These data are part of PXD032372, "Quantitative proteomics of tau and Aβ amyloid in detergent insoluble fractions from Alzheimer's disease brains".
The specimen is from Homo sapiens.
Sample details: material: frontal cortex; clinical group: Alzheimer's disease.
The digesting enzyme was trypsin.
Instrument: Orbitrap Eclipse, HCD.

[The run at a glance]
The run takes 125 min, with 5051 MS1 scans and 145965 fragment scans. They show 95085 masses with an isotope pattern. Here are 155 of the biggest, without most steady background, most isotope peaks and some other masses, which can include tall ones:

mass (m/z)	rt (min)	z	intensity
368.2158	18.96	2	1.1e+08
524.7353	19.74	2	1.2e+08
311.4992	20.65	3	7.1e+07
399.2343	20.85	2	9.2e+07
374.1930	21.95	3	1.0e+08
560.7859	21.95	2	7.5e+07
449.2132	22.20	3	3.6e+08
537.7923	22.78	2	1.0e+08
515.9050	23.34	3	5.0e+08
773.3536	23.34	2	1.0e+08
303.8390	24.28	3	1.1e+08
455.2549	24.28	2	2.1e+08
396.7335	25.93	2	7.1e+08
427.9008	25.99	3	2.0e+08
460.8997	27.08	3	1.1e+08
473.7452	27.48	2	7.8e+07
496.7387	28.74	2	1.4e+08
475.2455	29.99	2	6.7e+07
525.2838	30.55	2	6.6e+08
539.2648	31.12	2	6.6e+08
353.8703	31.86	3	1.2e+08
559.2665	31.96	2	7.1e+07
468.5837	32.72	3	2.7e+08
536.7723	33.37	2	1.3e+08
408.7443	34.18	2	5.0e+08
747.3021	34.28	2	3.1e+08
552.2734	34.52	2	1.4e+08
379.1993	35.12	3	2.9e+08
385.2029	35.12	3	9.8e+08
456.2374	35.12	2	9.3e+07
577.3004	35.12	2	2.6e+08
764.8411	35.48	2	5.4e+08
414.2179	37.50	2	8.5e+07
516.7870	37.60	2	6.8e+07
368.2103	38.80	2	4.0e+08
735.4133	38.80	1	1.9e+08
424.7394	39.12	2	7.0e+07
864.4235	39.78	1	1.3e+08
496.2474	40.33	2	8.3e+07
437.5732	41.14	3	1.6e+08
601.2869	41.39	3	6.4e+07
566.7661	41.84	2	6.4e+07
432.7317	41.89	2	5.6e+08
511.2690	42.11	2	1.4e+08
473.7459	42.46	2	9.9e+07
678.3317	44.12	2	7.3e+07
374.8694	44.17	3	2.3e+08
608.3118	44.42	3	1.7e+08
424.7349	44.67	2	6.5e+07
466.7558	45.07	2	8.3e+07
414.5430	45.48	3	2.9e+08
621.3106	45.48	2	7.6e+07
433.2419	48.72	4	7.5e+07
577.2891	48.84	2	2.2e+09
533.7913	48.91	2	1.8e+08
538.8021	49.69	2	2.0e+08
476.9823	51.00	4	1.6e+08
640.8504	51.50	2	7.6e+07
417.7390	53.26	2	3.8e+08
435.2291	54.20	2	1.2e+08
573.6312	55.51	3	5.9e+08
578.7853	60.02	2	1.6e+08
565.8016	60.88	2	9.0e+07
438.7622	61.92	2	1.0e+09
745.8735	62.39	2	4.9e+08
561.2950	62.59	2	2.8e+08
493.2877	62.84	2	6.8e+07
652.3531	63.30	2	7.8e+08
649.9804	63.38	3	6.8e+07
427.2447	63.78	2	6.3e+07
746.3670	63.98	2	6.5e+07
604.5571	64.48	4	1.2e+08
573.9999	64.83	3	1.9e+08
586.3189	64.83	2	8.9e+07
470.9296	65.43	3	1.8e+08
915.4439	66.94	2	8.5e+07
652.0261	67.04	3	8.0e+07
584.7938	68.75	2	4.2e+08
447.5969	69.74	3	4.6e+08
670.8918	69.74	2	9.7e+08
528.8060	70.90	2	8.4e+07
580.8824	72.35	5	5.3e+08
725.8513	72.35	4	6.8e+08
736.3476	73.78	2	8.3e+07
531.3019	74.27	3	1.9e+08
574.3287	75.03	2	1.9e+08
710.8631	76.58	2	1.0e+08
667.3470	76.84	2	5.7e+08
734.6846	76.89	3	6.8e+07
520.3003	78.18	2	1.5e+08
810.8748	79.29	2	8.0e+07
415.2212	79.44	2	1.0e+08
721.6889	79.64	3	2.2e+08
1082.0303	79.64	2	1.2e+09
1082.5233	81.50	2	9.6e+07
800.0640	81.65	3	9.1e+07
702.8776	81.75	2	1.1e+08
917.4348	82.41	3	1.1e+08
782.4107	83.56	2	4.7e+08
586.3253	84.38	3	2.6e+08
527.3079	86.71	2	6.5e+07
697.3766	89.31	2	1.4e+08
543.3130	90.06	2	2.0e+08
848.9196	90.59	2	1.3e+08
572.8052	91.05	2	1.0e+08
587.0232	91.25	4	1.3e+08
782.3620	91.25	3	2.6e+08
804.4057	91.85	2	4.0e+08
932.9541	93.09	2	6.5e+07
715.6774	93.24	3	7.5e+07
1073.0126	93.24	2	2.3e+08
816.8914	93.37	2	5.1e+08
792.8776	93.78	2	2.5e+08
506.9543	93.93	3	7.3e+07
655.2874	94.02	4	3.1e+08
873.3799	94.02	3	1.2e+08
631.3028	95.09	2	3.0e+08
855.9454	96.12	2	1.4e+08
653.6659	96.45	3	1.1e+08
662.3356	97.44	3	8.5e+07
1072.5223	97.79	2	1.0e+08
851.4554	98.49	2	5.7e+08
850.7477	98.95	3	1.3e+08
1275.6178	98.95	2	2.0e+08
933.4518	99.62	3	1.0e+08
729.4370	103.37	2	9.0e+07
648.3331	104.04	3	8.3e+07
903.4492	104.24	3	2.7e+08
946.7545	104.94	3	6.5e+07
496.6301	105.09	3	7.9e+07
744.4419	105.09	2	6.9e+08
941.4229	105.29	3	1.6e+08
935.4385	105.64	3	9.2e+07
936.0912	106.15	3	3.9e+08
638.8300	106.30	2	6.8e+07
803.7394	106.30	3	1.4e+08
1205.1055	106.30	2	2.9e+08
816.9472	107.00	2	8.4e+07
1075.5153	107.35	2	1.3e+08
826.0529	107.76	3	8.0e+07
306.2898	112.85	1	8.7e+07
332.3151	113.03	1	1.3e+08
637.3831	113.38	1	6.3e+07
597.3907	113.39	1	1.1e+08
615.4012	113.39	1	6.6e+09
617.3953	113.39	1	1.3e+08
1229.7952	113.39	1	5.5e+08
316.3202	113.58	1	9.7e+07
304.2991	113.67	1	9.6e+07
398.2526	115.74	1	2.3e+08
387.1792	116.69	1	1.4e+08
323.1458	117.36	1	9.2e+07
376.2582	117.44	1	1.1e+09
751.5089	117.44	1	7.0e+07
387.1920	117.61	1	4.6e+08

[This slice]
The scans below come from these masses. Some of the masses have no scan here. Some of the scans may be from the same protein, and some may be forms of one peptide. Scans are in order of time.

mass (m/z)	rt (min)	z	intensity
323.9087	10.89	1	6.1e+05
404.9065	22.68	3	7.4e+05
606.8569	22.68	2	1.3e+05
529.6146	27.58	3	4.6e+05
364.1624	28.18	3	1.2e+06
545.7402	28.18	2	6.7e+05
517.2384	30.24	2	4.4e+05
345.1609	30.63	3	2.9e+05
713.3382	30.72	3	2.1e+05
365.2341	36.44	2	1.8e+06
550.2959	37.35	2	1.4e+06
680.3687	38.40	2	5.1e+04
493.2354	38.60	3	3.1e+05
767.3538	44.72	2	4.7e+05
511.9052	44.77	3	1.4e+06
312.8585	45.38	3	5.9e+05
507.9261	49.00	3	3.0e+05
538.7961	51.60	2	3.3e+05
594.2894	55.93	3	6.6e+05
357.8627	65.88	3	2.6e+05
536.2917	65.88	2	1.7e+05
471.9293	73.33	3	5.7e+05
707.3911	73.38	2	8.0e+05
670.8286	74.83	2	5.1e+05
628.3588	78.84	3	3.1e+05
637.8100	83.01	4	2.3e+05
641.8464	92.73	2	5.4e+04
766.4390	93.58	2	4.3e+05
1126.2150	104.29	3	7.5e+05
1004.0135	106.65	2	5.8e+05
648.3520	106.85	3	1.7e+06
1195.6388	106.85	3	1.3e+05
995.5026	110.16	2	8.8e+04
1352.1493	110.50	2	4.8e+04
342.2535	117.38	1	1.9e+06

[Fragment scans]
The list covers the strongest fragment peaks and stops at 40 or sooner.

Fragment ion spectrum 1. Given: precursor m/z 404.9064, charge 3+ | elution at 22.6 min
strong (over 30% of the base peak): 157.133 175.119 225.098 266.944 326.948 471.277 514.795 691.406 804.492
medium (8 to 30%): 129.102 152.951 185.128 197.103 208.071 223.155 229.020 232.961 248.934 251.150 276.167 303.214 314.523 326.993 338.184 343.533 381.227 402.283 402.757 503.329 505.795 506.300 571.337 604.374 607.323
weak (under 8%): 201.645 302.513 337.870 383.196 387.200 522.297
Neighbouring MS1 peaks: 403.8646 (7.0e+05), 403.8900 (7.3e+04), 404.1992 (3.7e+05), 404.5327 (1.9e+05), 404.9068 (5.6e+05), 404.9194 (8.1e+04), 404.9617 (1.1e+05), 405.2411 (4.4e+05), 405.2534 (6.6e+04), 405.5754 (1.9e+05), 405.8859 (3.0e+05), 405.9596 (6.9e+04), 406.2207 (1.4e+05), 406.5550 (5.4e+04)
Suggested sequence: ALSHLSTTVKR 99%
Source protein: Rap guanine nucleotide exchange factor 4 (RAPGEF4, Q8WZA2)
Matched peaks: [(175.119, "y1 +R"), (303.214, "y2 +K"), (402.283, "y3 +V"), (201.645, "y3^2+"), (503.329, "y4 +T"), (604.374, "y5 +T"), (691.406, "y6 +S"), (804.492, "y7 +L"), (402.757, "y7^2+"), (471.277, "y8^2+ +H"), (314.523, "y8^3+"), (514.795, "y9^2+ +S"), (343.533, "y9^3+"), (571.337, "y10^2+ +L"), (381.227, "y10^3+"), (185.128, "b2 +AL"), (522.297, "b5 +SHL"), (505.795, "y9-H2O^2+"), (157.133, "a2"), (197.103, "SH-CO internal"), (223.155, "HL-CO internal"), (225.098, "SH internal"), (251.150, "HL internal"), (338.184, "LSH internal")]

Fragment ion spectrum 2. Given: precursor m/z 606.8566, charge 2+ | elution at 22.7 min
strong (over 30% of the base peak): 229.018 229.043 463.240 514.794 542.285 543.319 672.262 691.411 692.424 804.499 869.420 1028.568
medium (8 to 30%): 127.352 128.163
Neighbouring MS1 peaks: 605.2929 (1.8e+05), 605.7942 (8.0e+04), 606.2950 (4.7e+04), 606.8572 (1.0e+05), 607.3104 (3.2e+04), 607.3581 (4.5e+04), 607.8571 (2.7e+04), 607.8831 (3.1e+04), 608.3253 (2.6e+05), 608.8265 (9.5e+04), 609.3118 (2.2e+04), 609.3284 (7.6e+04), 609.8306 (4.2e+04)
The same neutral mass as scan 1, at another charge and at about the same time. Recurring here: that scan's y6, y7 and y9^2+.
Suggested sequence: ALSHLSTTVKR 90%
Source protein: Rap guanine nucleotide exchange factor 4 (RAPGEF4, Q8WZA2)
Matched peaks: [(691.411, "y6"), (804.499, "y7 +L"), (1028.568, "y9 +SH"), (514.794, "y9^2+")]

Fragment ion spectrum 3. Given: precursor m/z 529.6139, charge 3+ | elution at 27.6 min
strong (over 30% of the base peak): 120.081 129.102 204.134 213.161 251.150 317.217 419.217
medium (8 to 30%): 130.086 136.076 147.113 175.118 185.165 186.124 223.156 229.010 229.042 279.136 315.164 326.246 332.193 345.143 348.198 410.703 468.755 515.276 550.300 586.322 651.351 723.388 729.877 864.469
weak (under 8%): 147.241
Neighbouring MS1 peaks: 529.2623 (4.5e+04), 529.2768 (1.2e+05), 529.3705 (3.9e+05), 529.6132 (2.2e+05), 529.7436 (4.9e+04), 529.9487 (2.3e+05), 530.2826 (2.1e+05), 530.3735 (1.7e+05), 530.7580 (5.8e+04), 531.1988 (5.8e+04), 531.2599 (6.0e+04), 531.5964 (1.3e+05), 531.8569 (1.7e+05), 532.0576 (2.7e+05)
Suggested sequence: KSEQLHNVTAFQGK 99%
Source protein: Deubiquitinating protein VCPIP1 (VCPIP1, Q96JH7)
Matched peaks: [(147.113, "y1 +K"), (204.134, "y2 +G"), (332.193, "y3 +Q"), (550.300, "y5 +AF"), (651.351, "y6 +T"), (864.469, "y8 +NV"), (729.877, "y13^2+"), (586.322, "b5"), (723.388, "b6 +H"), (419.217, "b7^2+ +N"), (468.755, "b8^2+ +V"), (129.102, "y1-H2O"), (130.086, "y1-NH3"), (186.124, "y2-H2O"), (315.164, "y3-NH3"), (410.703, "b7-NH3^2+"), (223.156, "LH-CO internal"), (251.150, "LH internal"), (345.143, "SEQ internal"), (120.081, "immonium F")]

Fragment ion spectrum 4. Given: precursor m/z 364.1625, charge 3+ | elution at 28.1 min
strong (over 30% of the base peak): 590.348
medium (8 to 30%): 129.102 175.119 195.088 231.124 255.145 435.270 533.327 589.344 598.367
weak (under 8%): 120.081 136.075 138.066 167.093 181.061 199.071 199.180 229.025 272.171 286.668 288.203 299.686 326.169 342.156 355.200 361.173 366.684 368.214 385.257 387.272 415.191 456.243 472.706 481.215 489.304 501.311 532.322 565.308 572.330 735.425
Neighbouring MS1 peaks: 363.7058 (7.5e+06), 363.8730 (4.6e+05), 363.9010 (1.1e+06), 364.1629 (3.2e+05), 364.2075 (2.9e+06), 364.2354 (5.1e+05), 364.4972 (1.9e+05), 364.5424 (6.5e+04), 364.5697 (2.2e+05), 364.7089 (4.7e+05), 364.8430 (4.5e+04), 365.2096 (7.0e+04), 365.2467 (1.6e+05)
Suggested sequence: EDNC[Carbamidomethyl]HFLR 99%
Source protein: Rap guanine nucleotide exchange factor 4 (RAPGEF4, Q8WZA2) (or a close relative)
Matched peaks: [(175.119, "y1 +R"), (288.203, "y2 +L"), (435.270, "y3 +F"), (572.330, "y4 +H"), (286.668, "y4^2+"), (366.684, "y5^2+ +C[Carbamidomethyl]"), (481.215, "y7^2+ +DN"), (415.191, "y6-NH3^2+"), (472.706, "y7-NH3^2+"), (120.081, "immonium F")]
Looks chimeric with: LLKHPNIVR, charge 3, m/z 363.90; its peaks: y3 387.272, y4 501.311, y5 598.367, y6 735.425

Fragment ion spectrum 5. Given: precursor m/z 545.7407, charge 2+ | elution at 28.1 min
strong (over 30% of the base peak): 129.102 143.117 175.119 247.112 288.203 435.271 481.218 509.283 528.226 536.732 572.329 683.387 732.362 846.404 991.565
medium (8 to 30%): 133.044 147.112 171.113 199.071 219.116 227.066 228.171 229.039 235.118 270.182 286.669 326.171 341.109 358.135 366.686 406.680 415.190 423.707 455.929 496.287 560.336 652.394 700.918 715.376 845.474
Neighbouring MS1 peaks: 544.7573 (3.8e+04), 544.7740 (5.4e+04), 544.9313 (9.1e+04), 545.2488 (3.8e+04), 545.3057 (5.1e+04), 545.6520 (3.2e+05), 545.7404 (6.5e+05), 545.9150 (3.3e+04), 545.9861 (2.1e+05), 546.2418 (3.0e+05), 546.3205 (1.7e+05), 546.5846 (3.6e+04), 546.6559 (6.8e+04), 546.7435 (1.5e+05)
The same neutral mass as scan 4, in a different charge state and at about the same time. Shared peaks include scan 4's y1, y2, y3, y4, y4^2+, y5^2+ and y7^2+.
Suggested sequence: EDNC[Carbamidomethyl]HFLR 99%
Source protein: Rap guanine nucleotide exchange factor 4 (RAPGEF4, Q8WZA2) (or a close relative)
Matched peaks: [(175.119, "y1 +R"), (288.203, "y2 +L"), (435.271, "y3 +F"), (572.329, "y4 +H"), (286.669, "y4^2+"), (732.362, "y5 +C[Carbamidomethyl]"), (366.686, "y5^2+"), (846.404, "y6 +N"), (423.707, "y6^2+"), (481.218, "y7^2+ +D"), (415.190, "y6-NH3^2+"), (227.066, "b2-H2O"), (341.109, "b3-H2O"), (536.732, "p-H2O^2+"), (133.044, "immonium C(cam)")]

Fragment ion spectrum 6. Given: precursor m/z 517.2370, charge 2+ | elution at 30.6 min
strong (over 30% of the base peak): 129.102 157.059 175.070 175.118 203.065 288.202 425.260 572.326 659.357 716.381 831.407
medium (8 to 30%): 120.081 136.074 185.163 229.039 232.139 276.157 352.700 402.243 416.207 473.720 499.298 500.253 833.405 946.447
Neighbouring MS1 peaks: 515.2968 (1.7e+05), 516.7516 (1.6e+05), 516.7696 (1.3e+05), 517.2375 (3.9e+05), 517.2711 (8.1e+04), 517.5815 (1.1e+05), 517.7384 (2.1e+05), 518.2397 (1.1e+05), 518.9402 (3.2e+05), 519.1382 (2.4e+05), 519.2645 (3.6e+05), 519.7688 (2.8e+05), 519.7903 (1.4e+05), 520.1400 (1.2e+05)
Suggested sequence: SDDGSFHIR 99%
Source protein: Bridge-like lipid transfer protein family member 3B (BLTP3B, A0JNW5)
Matched peaks: [(175.118, "y1 +R"), (288.202, "y2 +I"), (425.260, "y3 +H"), (572.326, "y4 +F"), (659.357, "y5 +S"), (716.381, "y6 +G"), (831.407, "y7 +D"), (416.207, "y7^2+"), (473.720, "y8^2+ +D"), (203.065, "b2 +SD"), (175.070, "a2"), (120.081, "immonium F")]

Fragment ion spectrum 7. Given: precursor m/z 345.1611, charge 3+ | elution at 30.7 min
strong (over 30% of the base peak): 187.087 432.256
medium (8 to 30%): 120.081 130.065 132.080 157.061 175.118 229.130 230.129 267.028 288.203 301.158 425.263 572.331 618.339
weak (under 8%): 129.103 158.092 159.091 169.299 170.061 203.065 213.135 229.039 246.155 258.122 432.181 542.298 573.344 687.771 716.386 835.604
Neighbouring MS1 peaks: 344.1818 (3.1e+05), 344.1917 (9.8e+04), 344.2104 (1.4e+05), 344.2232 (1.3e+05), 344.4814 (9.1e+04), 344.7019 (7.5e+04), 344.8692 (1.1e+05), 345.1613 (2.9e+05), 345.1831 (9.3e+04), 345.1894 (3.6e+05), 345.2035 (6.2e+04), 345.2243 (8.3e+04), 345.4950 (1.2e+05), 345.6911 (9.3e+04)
Same neutral mass as scan 6, in a different charge state and at about the same time. The peaks in common include scan 6's b2, y1, y2, y3, y4 and y6.
Suggested sequence: SDDGSFHIR 99%
Source protein: Bridge-like lipid transfer protein family member 3B (BLTP3B, A0JNW5)
Matched peaks: [(175.118, "y1 +R"), (288.203, "y2 +I"), (425.263, "y3 +H"), (213.135, "y3^2+"), (572.331, "y4 +F"), (716.386, "y6 +GS"), (203.065, "b2 +SD"), (158.092, "y1-NH3"), (120.081, "immonium F")]

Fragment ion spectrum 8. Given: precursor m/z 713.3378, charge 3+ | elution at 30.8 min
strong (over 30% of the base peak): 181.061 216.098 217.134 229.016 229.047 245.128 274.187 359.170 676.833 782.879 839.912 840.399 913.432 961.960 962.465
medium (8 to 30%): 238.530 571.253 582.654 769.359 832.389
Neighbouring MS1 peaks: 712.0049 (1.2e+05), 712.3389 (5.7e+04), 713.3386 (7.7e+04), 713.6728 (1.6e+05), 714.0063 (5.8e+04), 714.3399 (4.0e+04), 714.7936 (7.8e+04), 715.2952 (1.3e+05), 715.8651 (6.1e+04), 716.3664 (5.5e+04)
Suggested sequence: SQPFNPDAAQANKN[Deamidated]HQDVR 65% / SQPFNPDAAQANKNHQ[Deamidated]DVR 15%
Same sequence; the site is what is uncertain.
Source protein: Rap guanine nucleotide exchange factor 4 (RAPGEF4, Q8WZA2), if the peptide is right
Matched peaks for the leading candidate: [(274.187, "y2 +VR"), (769.359, "y6"), (676.833, "y12^2+"), (782.879, "y14^2+ +PD"), (913.432, "y16^2+ +FN"), (961.960, "y17^2+ +P"), (216.098, "b2 +SQ"), (217.134, "PF-CO internal"), (245.128, "PF internal"), (359.170, "PFN internal"), (571.253, "PFNPD internal"), (962.465, "y17^2+ iso1")]

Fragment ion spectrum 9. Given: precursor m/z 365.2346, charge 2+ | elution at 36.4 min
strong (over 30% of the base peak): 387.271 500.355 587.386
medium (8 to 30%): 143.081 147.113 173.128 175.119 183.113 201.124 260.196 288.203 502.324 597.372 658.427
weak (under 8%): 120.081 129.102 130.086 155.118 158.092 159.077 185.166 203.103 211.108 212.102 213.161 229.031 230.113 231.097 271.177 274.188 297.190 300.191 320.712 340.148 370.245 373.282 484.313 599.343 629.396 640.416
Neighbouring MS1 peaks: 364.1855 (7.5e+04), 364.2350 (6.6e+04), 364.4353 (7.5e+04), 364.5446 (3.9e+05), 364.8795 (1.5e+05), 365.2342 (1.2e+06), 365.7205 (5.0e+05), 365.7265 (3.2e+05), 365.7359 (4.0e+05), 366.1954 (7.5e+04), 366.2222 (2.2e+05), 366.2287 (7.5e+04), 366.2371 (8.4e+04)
Suggested sequence: AASIVLR 98%
Source protein: Rap guanine nucleotide exchange factor 4 (RAPGEF4, Q8WZA2) (or a close relative)
Matched peaks: [(175.119, "y1 +R"), (288.203, "y2 +L"), (387.271, "y3 +V"), (500.355, "y4 +I"), (587.386, "y5 +S"), (658.427, "y6 +A"), (143.081, "b2 +AA"), (230.113, "b3 +S"), (158.092, "y1-NH3"), (271.177, "y2-NH3"), (370.245, "y3-NH3"), (640.416, "y6-H2O"), (320.712, "y6-H2O^2+"), (212.102, "b3-H2O"), (159.077, "AS internal"), (173.128, "SI-CO internal"), (183.113, "SI-H2O internal"), (185.166, "IV-CO internal"), (201.124, "SI internal"), (213.161, "IV internal"), (300.191, "SIV internal")]

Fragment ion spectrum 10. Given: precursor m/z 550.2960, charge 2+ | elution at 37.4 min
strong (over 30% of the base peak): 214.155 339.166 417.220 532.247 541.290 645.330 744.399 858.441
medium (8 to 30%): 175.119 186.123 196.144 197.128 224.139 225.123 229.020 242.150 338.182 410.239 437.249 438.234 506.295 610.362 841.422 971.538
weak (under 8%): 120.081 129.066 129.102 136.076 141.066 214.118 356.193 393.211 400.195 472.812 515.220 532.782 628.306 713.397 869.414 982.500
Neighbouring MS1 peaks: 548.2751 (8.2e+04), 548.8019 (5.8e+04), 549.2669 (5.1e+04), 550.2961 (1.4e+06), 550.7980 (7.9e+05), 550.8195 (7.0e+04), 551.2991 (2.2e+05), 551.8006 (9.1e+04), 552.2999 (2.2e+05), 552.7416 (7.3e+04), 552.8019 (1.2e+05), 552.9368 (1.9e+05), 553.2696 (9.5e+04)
Suggested sequence: QLNVIDNQR 99%
Source protein: Rap guanine nucleotide exchange factor 4 (RAPGEF4, Q8WZA2)
Matched peaks: [(175.119, "y1 +R"), (417.220, "y3 +NQ"), (532.247, "y4 +D"), (645.330, "y5 +I"), (744.399, "y6 +V"), (858.441, "y7 +N"), (242.150, "b2 +QL"), (356.193, "b3 +N"), (400.195, "y3-NH3"), (515.220, "y4-NH3"), (628.306, "y5-NH3"), (841.422, "y7-NH3"), (224.139, "b2-H2O"), (225.123, "b2-NH3"), (338.182, "b3-H2O"), (339.166, "b3-NH3"), (437.249, "b4-H2O"), (438.234, "b4-NH3"), (214.155, "a2"), (541.290, "p-H2O^2+"), (186.123, "NV-CO internal"), (214.118, "NV internal")]

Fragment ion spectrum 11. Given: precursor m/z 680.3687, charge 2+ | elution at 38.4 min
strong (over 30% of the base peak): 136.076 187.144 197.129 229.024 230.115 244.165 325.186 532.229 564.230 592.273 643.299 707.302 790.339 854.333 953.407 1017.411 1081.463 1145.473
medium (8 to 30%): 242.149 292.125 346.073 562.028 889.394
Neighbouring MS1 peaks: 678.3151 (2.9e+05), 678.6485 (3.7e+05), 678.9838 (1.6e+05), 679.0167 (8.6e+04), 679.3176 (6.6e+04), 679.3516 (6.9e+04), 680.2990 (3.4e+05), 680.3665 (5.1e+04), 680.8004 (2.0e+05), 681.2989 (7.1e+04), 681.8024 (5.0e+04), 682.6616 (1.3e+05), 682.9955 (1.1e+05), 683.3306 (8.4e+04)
Suggested sequence: [Acetyl]-M[Oxidation]DTLDRVVKPK 90%
Source protein: Ribosome production factor 2 homolog (RPF2, Q9H7B2)
Matched peaks: [(244.165, "y2 +PK"), (790.339, "b6"), (889.394, "b7 +V")]

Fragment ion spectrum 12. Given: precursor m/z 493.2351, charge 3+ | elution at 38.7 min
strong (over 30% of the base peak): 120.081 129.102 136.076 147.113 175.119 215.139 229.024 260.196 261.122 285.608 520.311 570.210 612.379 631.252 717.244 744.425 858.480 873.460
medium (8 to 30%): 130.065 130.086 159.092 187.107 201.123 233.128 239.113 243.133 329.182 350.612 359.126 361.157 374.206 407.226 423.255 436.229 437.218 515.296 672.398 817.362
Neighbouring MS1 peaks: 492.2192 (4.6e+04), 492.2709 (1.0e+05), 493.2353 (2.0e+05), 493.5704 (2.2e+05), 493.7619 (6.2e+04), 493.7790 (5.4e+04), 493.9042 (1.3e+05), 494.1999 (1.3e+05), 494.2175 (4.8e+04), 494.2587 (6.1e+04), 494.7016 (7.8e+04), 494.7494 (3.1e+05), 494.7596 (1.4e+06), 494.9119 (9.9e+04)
Suggested sequence: THC[Carbamidomethyl]GNM[Oxidation]LQPYLK 99%
Source protein: Phytanoyl-CoA hydroxylase-interacting protein (PHYHIP, Q92561)
Matched peaks: [(147.113, "y1 +K"), (260.196, "y2 +L"), (423.255, "y3 +Y"), (520.311, "y4 +P"), (239.113, "b2 +TH"), (570.210, "b5 +C[Carbamidomethyl]GN"), (285.608, "b5^2+"), (717.244, "b6 +M[Oxidation]"), (359.126, "b6^2+"), (129.102, "y1-H2O"), (130.086, "y1-NH3"), (744.425, "y6-NH3"), (350.612, "b6-NH3^2+"), (233.128, "PY-CO internal"), (261.122, "PY internal"), (374.206, "PYL internal"), (136.076, "immonium Y")]

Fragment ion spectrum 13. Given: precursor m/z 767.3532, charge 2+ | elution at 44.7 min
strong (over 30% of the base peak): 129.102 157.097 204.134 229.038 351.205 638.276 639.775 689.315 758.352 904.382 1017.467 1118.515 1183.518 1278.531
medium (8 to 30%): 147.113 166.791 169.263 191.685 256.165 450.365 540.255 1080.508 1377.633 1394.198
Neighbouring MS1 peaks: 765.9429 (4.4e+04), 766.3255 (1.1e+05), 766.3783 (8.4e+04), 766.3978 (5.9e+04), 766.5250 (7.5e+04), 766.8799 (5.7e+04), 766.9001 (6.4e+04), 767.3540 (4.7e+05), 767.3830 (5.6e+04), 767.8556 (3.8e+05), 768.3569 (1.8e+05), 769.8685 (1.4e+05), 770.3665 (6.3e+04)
Suggested sequence: GVVC[Carbamidomethyl]TLHEGDDFGK 99%
Source protein: Rap guanine nucleotide exchange factor 4 (RAPGEF4, Q8WZA2)
Matched peaks: [(147.113, "y1 +K"), (204.134, "y2 +G"), (351.205, "y3 +F"), (638.276, "y6 +GDD"), (904.382, "y8 +HE"), (1017.467, "y9 +L"), (1118.515, "y10 +T"), (1278.531, "y11 +C[Carbamidomethyl]"), (639.775, "y11^2+"), (1377.633, "y12 +V"), (689.315, "y12^2+"), (157.097, "b2 +GV"), (256.165, "b3 +V"), (1183.518, "b11"), (129.102, "a2"), (758.352, "p-H2O^2+")]

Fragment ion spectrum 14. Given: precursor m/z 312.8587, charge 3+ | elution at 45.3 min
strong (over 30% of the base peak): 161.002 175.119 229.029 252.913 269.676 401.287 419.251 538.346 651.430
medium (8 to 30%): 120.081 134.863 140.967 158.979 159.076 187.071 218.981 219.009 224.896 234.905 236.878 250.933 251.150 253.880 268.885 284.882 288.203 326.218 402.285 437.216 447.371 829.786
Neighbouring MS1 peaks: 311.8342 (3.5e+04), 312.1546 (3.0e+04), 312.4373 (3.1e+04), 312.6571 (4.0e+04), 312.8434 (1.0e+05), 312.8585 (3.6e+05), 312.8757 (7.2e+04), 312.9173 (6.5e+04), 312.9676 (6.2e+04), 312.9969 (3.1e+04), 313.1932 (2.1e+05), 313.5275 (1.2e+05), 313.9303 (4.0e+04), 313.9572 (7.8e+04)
Suggested sequence: VGEIHLLR 99%
Source protein: Signal transducer and activator of transcription 6 (STAT6, P42226)
Matched peaks: [(175.119, "y1 +R"), (288.203, "y2 +L"), (401.287, "y3 +L"), (538.346, "y4 +H"), (269.676, "y4^2+"), (651.430, "y5 +I"), (326.218, "y5^2+"), (419.251, "y7^2+ +GE"), (159.076, "GE-CO internal"), (187.071, "GE internal"), (251.150, "IH internal"), (437.216, "GEIH internal")]

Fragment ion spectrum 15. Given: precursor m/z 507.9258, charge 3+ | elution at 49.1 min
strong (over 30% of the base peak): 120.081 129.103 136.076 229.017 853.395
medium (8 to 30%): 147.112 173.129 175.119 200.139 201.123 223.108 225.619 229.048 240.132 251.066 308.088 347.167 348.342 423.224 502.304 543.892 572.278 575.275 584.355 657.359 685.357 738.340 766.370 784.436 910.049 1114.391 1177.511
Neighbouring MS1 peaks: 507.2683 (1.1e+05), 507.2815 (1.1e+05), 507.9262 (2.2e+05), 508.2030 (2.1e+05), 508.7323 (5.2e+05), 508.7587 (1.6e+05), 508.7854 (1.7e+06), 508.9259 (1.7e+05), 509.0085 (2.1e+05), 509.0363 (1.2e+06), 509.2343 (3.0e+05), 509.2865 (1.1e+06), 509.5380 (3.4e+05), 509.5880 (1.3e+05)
Suggested sequence: VRGDGSIVYLDGDR 90%
Source protein: Deubiquitinating protein VCPIP1 (VCPIP1, Q96JH7)
Matched peaks: [(175.119, "y1 +R"), (347.167, "y3 +GD"), (575.275, "y5 +LD"), (738.340, "y6 +Y"), (572.278, "b6"), (685.357, "b7 +I"), (784.436, "b8 +V"), (120.081, "b2-NH3^2+"), (136.076, "immonium Y")]

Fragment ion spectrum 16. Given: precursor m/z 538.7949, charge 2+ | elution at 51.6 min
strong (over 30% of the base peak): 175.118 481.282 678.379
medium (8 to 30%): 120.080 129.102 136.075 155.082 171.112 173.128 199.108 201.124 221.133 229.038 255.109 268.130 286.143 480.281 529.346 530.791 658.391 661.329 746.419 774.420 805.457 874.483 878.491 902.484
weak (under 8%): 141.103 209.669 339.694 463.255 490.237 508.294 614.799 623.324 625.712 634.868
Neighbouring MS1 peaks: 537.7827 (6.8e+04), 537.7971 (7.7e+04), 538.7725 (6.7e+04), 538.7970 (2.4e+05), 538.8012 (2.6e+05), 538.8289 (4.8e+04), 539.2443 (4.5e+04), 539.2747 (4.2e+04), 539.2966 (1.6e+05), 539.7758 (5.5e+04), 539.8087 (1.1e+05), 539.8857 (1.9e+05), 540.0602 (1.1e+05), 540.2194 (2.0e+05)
Suggested sequence: DRFELLQR 99%
Source protein: Mitogen-activated protein kinase kinase kinase kinase 2 (MAP4K2, Q12851)
Matched peaks: [(175.118, "y1 +R"), (529.346, "y4 +LLQ"), (658.391, "y5 +E"), (805.457, "y6 +F"), (481.282, "y7^2+ +R"), (661.329, "b5"), (774.420, "b6 +L"), (902.484, "b7 +Q"), (255.109, "b2-NH3"), (746.419, "a6"), (874.483, "a7"), (120.080, "immonium F")]

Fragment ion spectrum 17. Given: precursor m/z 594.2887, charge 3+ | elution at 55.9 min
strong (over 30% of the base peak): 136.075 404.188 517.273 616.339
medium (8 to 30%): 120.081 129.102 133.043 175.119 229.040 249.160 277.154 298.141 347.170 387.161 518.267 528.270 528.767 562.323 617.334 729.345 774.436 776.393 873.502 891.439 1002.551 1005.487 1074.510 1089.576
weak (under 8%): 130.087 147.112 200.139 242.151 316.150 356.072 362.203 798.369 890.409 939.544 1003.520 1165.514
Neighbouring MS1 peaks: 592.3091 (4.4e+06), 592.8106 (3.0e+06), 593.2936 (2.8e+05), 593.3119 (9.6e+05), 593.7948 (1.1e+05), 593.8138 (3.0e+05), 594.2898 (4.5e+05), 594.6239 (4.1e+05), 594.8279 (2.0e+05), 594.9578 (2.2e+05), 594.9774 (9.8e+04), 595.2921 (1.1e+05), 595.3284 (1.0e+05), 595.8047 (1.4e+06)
Suggested sequence: YIKLEEDGGC[Carbamidomethyl]VIGGDR 99%
Source protein: Deubiquitinating protein VCPIP1 (VCPIP1, Q96JH7)
Matched peaks: [(175.119, "y1 +R"), (347.170, "y3 +GD"), (404.188, "y4 +G"), (517.273, "y5 +I"), (616.339, "y6 +V"), (890.409, "y9 +GGC[Carbamidomethyl]"), (277.154, "b2 +YI"), (891.439, "b7"), (1005.487, "b9 +GG"), (1165.514, "b10 +C[Carbamidomethyl]"), (387.161, "y4-NH3"), (249.160, "a2"), (133.043, "immonium C(cam)"), (136.075, "immonium Y")]
Looks chimeric with: VSEVEAVLSQK, charge 2, m/z 594.83; its peaks: y1 147.112, b3 316.150, y3 362.203, y7 774.436, y8 873.502, y9 1002.551, y10 1089.576

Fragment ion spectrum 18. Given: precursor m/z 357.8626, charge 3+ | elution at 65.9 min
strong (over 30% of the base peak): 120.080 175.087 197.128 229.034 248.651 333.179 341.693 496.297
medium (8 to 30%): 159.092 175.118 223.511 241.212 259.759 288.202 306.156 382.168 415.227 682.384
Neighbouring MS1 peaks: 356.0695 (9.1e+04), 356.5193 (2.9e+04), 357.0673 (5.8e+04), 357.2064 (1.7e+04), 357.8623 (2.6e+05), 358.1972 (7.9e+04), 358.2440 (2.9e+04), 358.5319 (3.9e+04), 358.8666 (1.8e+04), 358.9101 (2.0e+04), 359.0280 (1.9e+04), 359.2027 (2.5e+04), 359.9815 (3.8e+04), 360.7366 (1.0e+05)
Suggested sequence: ELFWHALR 99%
Source protein: Deubiquitinating protein VCPIP1 (VCPIP1, Q96JH7)
Matched peaks: [(175.118, "y1 +R"), (288.202, "y2 +L"), (496.297, "y4 +HA"), (248.651, "y4^2+"), (682.384, "y5 +W"), (341.693, "y5^2+"), (415.227, "y6^2+ +F"), (333.179, "y5-NH3^2+"), (120.080, "immonium F"), (159.092, "immonium W")]

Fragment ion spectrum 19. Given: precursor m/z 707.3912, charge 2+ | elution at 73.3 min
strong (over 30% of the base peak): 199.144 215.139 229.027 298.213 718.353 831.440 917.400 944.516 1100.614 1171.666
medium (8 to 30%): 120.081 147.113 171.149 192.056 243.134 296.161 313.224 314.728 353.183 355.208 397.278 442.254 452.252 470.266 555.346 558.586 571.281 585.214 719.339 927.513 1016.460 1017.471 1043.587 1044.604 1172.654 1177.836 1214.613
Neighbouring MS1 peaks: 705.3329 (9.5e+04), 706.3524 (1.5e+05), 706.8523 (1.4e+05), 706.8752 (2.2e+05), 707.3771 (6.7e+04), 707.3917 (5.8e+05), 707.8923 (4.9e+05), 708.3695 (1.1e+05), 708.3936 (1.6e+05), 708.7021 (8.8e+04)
Suggested sequence: ELAGVLIFESHAK 99%
Source protein: Rap guanine nucleotide exchange factor 4 (RAPGEF4, Q8WZA2)
Matched peaks: [(147.113, "y1 +K"), (355.208, "y3 +HA"), (571.281, "y5 +ES"), (718.353, "y6 +F"), (831.440, "y7 +I"), (944.516, "y8 +L"), (1043.587, "y9 +V"), (1100.614, "y10 +G"), (1171.666, "y11 +A"), (243.134, "b2 +EL"), (470.266, "b5 +AGV"), (296.161, "b3-H2O"), (353.183, "b4-H2O"), (452.252, "b5-H2O"), (215.139, "a2"), (120.081, "immonium F")]

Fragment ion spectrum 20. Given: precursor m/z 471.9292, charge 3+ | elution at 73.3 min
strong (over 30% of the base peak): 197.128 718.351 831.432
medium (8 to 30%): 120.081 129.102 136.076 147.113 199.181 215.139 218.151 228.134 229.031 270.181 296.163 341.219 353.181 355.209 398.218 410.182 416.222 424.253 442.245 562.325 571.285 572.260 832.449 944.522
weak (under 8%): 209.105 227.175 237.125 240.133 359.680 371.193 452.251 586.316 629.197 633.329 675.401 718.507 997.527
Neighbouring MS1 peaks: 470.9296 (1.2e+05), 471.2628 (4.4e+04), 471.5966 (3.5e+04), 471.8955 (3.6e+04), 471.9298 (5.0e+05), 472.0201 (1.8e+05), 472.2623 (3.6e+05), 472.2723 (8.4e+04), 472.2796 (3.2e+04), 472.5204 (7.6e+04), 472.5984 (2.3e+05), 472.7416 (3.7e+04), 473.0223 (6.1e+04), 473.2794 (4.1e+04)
Same neutral mass as scan 19, in a different charge state and at about the same time. Recurring here: that scan's y1, y3, y5, y6, y7 and y8.
Suggested sequence: ELAGVLIFESHAK 99%
Source protein: Rap guanine nucleotide exchange factor 4 (RAPGEF4, Q8WZA2)
Matched peaks: [(147.113, "y1 +K"), (218.151, "y2 +A"), (355.209, "y3 +H"), (442.245, "y4 +S"), (571.285, "y5 +E"), (718.351, "y6 +F"), (359.680, "y6^2+"), (831.432, "y7 +I"), (416.222, "y7^2+"), (944.522, "y8 +L"), (371.193, "b4"), (129.102, "y1-H2O"), (296.163, "b3-H2O"), (353.181, "b4-H2O"), (452.251, "b5-H2O"), (215.139, "a2"), (199.181, "LI-CO internal"), (209.105, "HA internal"), (227.175, "LI internal"), (228.134, "AGV internal"), (270.181, "GVL internal"), (341.219, "LAGV internal"), (120.081, "immonium F")]

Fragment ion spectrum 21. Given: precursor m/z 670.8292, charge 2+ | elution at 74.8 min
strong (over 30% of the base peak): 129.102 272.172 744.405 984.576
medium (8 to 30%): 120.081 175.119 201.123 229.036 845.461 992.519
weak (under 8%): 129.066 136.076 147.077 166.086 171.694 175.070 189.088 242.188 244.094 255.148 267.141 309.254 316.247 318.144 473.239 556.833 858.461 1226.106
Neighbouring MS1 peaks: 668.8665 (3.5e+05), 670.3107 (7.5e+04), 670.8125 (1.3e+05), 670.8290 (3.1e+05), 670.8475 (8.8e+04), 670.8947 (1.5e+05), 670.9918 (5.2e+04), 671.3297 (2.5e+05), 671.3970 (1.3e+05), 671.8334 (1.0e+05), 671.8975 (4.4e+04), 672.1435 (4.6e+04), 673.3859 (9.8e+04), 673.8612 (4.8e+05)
Suggested sequence: SSSSFTPFIDPR 99%
Source protein: Mitogen-activated protein kinase kinase kinase kinase 4 (MAP4K4, O95819)
Matched peaks: [(175.119, "y1 +R"), (272.172, "y2 +P"), (744.405, "y6"), (992.519, "y8 +FT"), (175.070, "b2 +SS"), (255.148, "y2-NH3"), (244.094, "b3-H2O"), (147.077, "a2"), (473.239, "PFID internal"), (120.081, "immonium F")]

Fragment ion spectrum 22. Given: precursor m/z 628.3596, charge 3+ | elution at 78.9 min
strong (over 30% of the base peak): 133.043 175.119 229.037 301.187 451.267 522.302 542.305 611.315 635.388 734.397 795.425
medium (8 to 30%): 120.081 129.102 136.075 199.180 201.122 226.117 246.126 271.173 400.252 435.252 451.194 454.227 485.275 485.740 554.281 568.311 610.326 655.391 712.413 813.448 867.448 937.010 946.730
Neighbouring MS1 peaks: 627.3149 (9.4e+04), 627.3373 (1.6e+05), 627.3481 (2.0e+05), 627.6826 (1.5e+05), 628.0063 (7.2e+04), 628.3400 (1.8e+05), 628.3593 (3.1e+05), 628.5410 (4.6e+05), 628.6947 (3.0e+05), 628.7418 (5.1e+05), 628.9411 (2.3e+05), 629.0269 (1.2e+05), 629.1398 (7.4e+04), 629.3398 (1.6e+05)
Suggested sequence: RGSAIGIGTVEESLIVPGK 90%
Source protein: Isoform 2 of Rap1 GTPase-activating protein 1 (RAP1GAP, P47736-2)
Matched peaks: [(301.187, "y3 +PGK"), (400.252, "y4 +V"), (485.275, "b5"), (542.305, "b6 +G"), (655.391, "b7 +I"), (712.413, "b8 +G"), (813.448, "b9 +T"), (129.102, "y1-H2O")]

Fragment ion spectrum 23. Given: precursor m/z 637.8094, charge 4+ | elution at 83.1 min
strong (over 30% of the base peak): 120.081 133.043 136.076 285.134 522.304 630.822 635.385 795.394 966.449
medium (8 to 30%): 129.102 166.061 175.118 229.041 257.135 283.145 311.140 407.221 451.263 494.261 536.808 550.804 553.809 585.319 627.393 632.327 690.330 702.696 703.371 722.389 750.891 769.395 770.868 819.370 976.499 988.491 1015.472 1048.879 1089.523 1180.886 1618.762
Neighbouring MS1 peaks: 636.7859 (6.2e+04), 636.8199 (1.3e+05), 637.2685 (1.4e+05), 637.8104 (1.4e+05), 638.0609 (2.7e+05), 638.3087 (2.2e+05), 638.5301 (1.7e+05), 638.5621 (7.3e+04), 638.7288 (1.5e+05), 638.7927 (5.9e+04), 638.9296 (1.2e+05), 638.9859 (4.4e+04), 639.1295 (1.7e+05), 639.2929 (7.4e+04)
Suggested sequence: FHPNLLHQIC[Carbamidomethyl]LC[Carbamidomethyl]GYYENLEK 90%
Source protein: Rap guanine nucleotide exchange factor 4 (RAPGEF4, Q8WZA2)
Matched peaks: [(632.327, "y5"), (795.394, "y6 +Y"), (1015.472, "y8 +GY"), (285.134, "b2 +FH"), (722.389, "b6"), (494.261, "b8^2+ +HQ"), (550.804, "b9^2+ +I"), (630.822, "b10^2+ +C[Carbamidomethyl]"), (129.102, "y1-H2O"), (257.135, "a2"), (120.081, "immonium F"), (133.043, "immonium C(cam)"), (136.076, "immonium Y")]

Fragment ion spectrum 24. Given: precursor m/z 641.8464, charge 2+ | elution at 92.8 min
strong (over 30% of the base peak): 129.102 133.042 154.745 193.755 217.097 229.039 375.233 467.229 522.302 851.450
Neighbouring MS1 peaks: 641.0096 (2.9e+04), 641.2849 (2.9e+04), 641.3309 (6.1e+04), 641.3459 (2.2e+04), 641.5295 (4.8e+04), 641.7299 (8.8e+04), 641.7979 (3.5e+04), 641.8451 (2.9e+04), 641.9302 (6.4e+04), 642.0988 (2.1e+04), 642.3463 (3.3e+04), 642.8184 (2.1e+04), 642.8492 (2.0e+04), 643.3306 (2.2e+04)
Suggested sequence: KFVGAANYREK 60%
Source protein: Jouberin (AHI1, Q8N157), if the peptide is right
Matched peaks: [(375.233, "b3 +KFV"), (851.450, "b8"), (129.102, "y1-H2O")]

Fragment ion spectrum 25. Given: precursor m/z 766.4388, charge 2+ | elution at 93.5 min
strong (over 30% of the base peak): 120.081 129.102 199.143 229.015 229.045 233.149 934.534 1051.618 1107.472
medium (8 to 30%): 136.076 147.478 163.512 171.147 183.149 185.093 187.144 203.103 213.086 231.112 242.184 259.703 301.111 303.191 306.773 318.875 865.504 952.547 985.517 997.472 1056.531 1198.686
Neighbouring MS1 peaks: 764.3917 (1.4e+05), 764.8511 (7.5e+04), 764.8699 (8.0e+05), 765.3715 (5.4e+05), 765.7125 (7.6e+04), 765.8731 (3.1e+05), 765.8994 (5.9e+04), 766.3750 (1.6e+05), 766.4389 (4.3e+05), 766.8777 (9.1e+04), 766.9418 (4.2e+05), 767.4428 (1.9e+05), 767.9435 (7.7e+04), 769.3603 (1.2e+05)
Suggested sequence: VVLKPNDVSVFTTL 90%
Source protein: Rap guanine nucleotide exchange factor 4 (RAPGEF4, Q8WZA2)
Matched peaks: [(233.149, "y2 +TL"), (199.143, "b2 +VV"), (865.504, "b8"), (952.547, "b9 +S"), (1051.618, "b10 +V"), (1198.686, "b11 +F"), (934.534, "b9-H2O"), (171.147, "a2"), (185.093, "TT-H2O internal"), (203.103, "TT internal"), (242.184, "LK internal"), (120.081, "immonium F")]

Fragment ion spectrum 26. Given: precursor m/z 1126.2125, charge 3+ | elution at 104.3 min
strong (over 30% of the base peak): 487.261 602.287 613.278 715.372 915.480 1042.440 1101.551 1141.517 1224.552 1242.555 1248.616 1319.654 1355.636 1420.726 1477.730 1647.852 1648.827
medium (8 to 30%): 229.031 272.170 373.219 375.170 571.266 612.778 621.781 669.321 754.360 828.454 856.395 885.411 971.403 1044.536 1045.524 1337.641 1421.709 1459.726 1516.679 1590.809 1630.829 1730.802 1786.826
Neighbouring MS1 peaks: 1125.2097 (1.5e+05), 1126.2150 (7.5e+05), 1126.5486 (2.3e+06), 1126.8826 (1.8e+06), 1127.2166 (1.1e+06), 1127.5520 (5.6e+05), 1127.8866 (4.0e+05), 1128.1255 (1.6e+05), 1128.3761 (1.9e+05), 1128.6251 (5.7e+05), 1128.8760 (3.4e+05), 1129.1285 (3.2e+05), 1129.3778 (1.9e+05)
Suggested sequence: VSETSSHQDAVTIC[Carbamidomethyl]TLGIGTAFGESILDNTPR 99%
Source protein: Rap guanine nucleotide exchange factor 4 (RAPGEF4, Q8WZA2)
Matched peaks: [(272.170, "y2 +PR"), (373.219, "y3 +T"), (487.261, "y4 +N"), (602.287, "y5 +D"), (715.372, "y6 +L"), (828.454, "y7 +I"), (915.480, "y8 +S"), (1044.536, "y9 +E"), (1101.551, "y10 +G"), (1248.616, "y11 +F"), (1319.654, "y12 +A"), (1477.730, "y14 +GT"), (1590.809, "y15 +I"), (971.403, "b9"), (1042.440, "b10 +A"), (1141.517, "b11 +V"), (1242.555, "b12 +T"), (621.781, "b12^2+"), (1355.636, "b13 +I"), (1786.826, "b17"), (1459.726, "y14-H2O"), (1224.552, "b12-H2O"), (612.778, "b12-H2O^2+"), (1337.641, "b13-H2O"), (669.321, "b13-H2O^2+"), (885.411, "b17-NH3^2+"), (375.170, "TIC[Carbamidomethyl] internal"), (613.278, "b12-H2O^2+ iso1")]

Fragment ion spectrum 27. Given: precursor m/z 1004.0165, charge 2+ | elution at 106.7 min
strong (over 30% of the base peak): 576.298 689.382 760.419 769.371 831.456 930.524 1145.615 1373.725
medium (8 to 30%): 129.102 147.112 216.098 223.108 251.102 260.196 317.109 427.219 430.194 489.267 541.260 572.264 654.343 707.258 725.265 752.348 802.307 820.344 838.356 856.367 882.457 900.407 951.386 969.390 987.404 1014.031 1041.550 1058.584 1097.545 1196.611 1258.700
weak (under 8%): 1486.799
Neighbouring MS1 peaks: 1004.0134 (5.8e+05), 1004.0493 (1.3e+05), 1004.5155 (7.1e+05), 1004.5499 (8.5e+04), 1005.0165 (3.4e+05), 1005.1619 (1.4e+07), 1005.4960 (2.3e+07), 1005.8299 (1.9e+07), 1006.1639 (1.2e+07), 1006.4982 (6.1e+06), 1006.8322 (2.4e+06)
Suggested sequence: QGDIGTNWYAVLAGSLDVK 60% / EIQTQNFSLINENQSLK via the M+1 peak 15%
The fragments do not clearly separate these candidates.
Source protein: Rap guanine nucleotide exchange factor 4 (RAPGEF4, Q8WZA2), if the peptide is right
Matched peaks for the leading candidate: [(147.112, "y1 +K"), (689.382, "y7"), (572.264, "b6"), (129.102, "y1-H2O")]

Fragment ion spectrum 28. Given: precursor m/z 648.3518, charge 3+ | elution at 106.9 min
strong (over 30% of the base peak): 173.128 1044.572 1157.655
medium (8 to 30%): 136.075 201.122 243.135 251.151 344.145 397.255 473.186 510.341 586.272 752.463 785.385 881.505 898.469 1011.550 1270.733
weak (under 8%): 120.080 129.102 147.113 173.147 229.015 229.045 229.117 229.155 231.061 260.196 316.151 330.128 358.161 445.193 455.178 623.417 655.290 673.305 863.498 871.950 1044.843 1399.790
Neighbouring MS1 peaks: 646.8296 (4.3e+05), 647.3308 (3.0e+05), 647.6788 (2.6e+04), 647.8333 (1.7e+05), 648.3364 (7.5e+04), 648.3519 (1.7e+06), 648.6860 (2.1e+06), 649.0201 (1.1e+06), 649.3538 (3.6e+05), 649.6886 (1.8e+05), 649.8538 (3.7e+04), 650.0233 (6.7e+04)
Suggested sequence: TVDDLEIIYEELLHIK 99%
Source protein: Rap guanine nucleotide exchange factor 4 (RAPGEF4, Q8WZA2)
Matched peaks: [(147.113, "y1 +K"), (260.196, "y2 +I"), (397.255, "y3 +H"), (510.341, "y4 +L"), (623.417, "y5 +L"), (752.463, "y6 +E"), (881.505, "y7 +E"), (1044.572, "y8 +Y"), (1157.655, "y9 +I"), (1270.733, "y10 +I"), (1399.790, "y11 +E"), (871.950, "y14^2+ +DDL"), (201.122, "b2 +TV"), (316.151, "b3 +D"), (673.305, "b6 +DLE"), (129.102, "y1-H2O"), (863.498, "y7-H2O"), (655.290, "b6-H2O"), (173.128, "a2"), (229.117, "DL internal"), (231.061, "DD internal"), (243.135, "LE internal"), (251.151, "LH internal"), (330.128, "VDD internal"), (344.145, "DDL internal"), (358.161, "DLE internal"), (473.186, "DDLE internal"), (136.075, "immonium Y")]

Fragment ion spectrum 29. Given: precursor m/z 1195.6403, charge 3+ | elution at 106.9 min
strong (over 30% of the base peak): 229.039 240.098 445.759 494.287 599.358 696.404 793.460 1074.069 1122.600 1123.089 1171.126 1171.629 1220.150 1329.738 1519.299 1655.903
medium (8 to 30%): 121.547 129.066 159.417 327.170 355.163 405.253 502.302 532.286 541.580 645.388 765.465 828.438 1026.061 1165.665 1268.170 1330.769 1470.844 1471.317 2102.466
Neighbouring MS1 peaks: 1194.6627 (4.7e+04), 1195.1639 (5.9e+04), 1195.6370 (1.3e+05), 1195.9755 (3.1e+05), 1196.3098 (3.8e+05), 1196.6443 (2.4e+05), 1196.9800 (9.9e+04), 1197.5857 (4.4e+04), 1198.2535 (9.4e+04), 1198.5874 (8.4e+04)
Suggested sequence: [Acetyl]-SQPPPPPPPLPPPPPPPEAPQTPSSLASAAASGGLLK 60%
Source protein: Deubiquitinating protein VCPIP1 (VCPIP1, Q96JH7), if the peptide is right
Matched peaks: [(645.388, "y7"), (1329.738, "y15"), (1655.903, "y18 +PQT"), (828.438, "y18^2+"), (1074.069, "y23^2+"), (1122.600, "y24^2+ +P"), (1171.126, "y25^2+ +P"), (1268.170, "y27^2+ +PP"), (355.163, "b3 +[Acetyl]-SQP"), (240.098, "b2-H2O"), (327.170, "a3"), (405.253, "PPPL internal"), (502.302, "PPPPL internal"), (599.358, "PPPPPL internal"), (1171.629, "y25^2+ iso1")]

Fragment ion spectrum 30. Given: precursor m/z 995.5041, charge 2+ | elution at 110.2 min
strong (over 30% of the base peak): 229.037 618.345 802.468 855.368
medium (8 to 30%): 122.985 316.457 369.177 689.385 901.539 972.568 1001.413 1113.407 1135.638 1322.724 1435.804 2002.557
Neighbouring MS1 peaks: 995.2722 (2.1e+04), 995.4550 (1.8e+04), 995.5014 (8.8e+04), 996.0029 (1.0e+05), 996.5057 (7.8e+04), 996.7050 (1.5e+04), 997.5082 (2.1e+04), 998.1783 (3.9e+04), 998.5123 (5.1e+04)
Suggested sequence: [Gln->pyro-Glu]-QGDIGTNWYAVLAGSLDVK 90%
Source protein: Rap guanine nucleotide exchange factor 4 (RAPGEF4, Q8WZA2)
Matched peaks: [(618.345, "y6"), (689.385, "y7 +A"), (802.468, "y8 +L"), (901.539, "y9 +V"), (972.568, "y10 +A"), (1135.638, "y11 +Y"), (855.368, "b8"), (1001.413, "b9-NH3")]

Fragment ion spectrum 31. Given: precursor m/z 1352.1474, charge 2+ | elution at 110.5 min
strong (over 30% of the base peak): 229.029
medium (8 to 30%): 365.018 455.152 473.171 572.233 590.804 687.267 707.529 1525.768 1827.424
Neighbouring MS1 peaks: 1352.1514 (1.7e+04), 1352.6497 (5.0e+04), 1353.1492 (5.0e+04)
Suggested sequence: C[Pyro-carbamidomethyl]ESLVDIYSQLQQEVGAAGGELEPK 35%
Source protein: Signal transducer and activator of transcription 6 (STAT6, P42226), if the peptide is right
Matched peaks: [(1525.768, "y15"), (473.171, "b4"), (572.233, "b5 +V"), (687.267, "b6 +D"), (455.152, "b4-H2O")]

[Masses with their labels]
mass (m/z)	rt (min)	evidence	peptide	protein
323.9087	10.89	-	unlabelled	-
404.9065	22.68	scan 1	ALSHLSTTVKR	RAPGEF4
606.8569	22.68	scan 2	ALSHLSTTVKR	RAPGEF4
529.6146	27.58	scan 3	KSEQLHNVTAFQGK	VCPIP1
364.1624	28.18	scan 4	EDNC[Carbamidomethyl]HFLR	RAPGEF4 (or a close relative)
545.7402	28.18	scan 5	EDNC[Carbamidomethyl]HFLR	RAPGEF4 (or a close relative)
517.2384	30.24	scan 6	SDDGSFHIR	BLTP3B
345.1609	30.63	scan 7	SDDGSFHIR	BLTP3B
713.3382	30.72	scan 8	SQPFNPDAAQANKN[Deamidated]HQDVR (uncertain)	RAPGEF4, if the peptide is right
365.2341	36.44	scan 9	AASIVLR	RAPGEF4 (or a close relative)
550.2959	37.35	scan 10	QLNVIDNQR	RAPGEF4
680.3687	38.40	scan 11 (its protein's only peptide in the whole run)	[Acetyl]-M[Oxidation]DTLDRVVKPK	RPF2 (rests on one peptide)
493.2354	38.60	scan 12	THC[Carbamidomethyl]GNM[Oxidation]LQPYLK	PHYHIP
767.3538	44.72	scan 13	GVVC[Carbamidomethyl]TLHEGDDFGK	RAPGEF4
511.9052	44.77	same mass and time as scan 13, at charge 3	GVVC[Carbamidomethyl]TLHEGDDFGK	RAPGEF4
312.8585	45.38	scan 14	VGEIHLLR	STAT6
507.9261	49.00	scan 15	VRGDGSIVYLDGDR	VCPIP1
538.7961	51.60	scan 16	DRFELLQR	MAP4K2
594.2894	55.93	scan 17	YIKLEEDGGC[Carbamidomethyl]VIGGDR	VCPIP1
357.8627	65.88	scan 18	ELFWHALR	VCPIP1
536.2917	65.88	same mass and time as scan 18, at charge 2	ELFWHALR	VCPIP1
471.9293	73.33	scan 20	ELAGVLIFESHAK	RAPGEF4
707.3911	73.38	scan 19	ELAGVLIFESHAK	RAPGEF4
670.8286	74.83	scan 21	SSSSFTPFIDPR	MAP4K4
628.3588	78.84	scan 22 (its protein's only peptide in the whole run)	RGSAIGIGTVEESLIVPGK	RAP1GAP (rests on one peptide)
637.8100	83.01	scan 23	FHPNLLHQIC[Carbamidomethyl]LC[Carbamidomethyl]GYYENLEK	RAPGEF4
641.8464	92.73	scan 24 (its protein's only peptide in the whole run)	KFVGAANYREK (uncertain)	AHI1, if the peptide is right (rests on one peptide)
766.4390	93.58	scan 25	VVLKPNDVSVFTTL	RAPGEF4
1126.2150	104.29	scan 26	VSETSSHQDAVTIC[Carbamidomethyl]TLGIGTAFGESILDNTPR	RAPGEF4
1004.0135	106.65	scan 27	QGDIGTNWYAVLAGSLDVK (uncertain)	RAPGEF4, if the peptide is right
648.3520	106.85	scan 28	TVDDLEIIYEELLHIK	RAPGEF4
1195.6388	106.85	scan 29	[Acetyl]-SQPPPPPPPLPPPPPPPEAPQTPSSLASAAASGGLLK (uncertain)	VCPIP1, if the peptide is right
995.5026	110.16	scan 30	[Gln->pyro-Glu]-QGDIGTNWYAVLAGSLDVK	RAPGEF4
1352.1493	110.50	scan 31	C[Pyro-carbamidomethyl]ESLVDIYSQLQQEVGAAGGELEPK (only a guess)	STAT6, if the peptide is right
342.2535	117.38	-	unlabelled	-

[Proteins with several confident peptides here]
- Scans 1, 2, 4, 5, 9, 10, 13, 19, 20, 23, 25, 26, 28 and 30: 11 peptides of Rap guanine nucleotide exchange factor 4 (RAPGEF4, Q8WZA2). These scans cover residues 47-66, 73-123, 340-379, 410-423, 433-447, 721-734 and 989-997 of its 1011 residues. 2 of the peptides could also come from a close relative. Scans 8 and 27 may belong here too.
- Scans 3, 15, 17 and 18: 4 peptides of Deubiquitinating protein VCPIP1 (VCPIP1, Q96JH7). These scans cover residues 232-239, 388-403, 549-562 and 1015-1028 of its 1222 residues. Scan 29 may belong here too.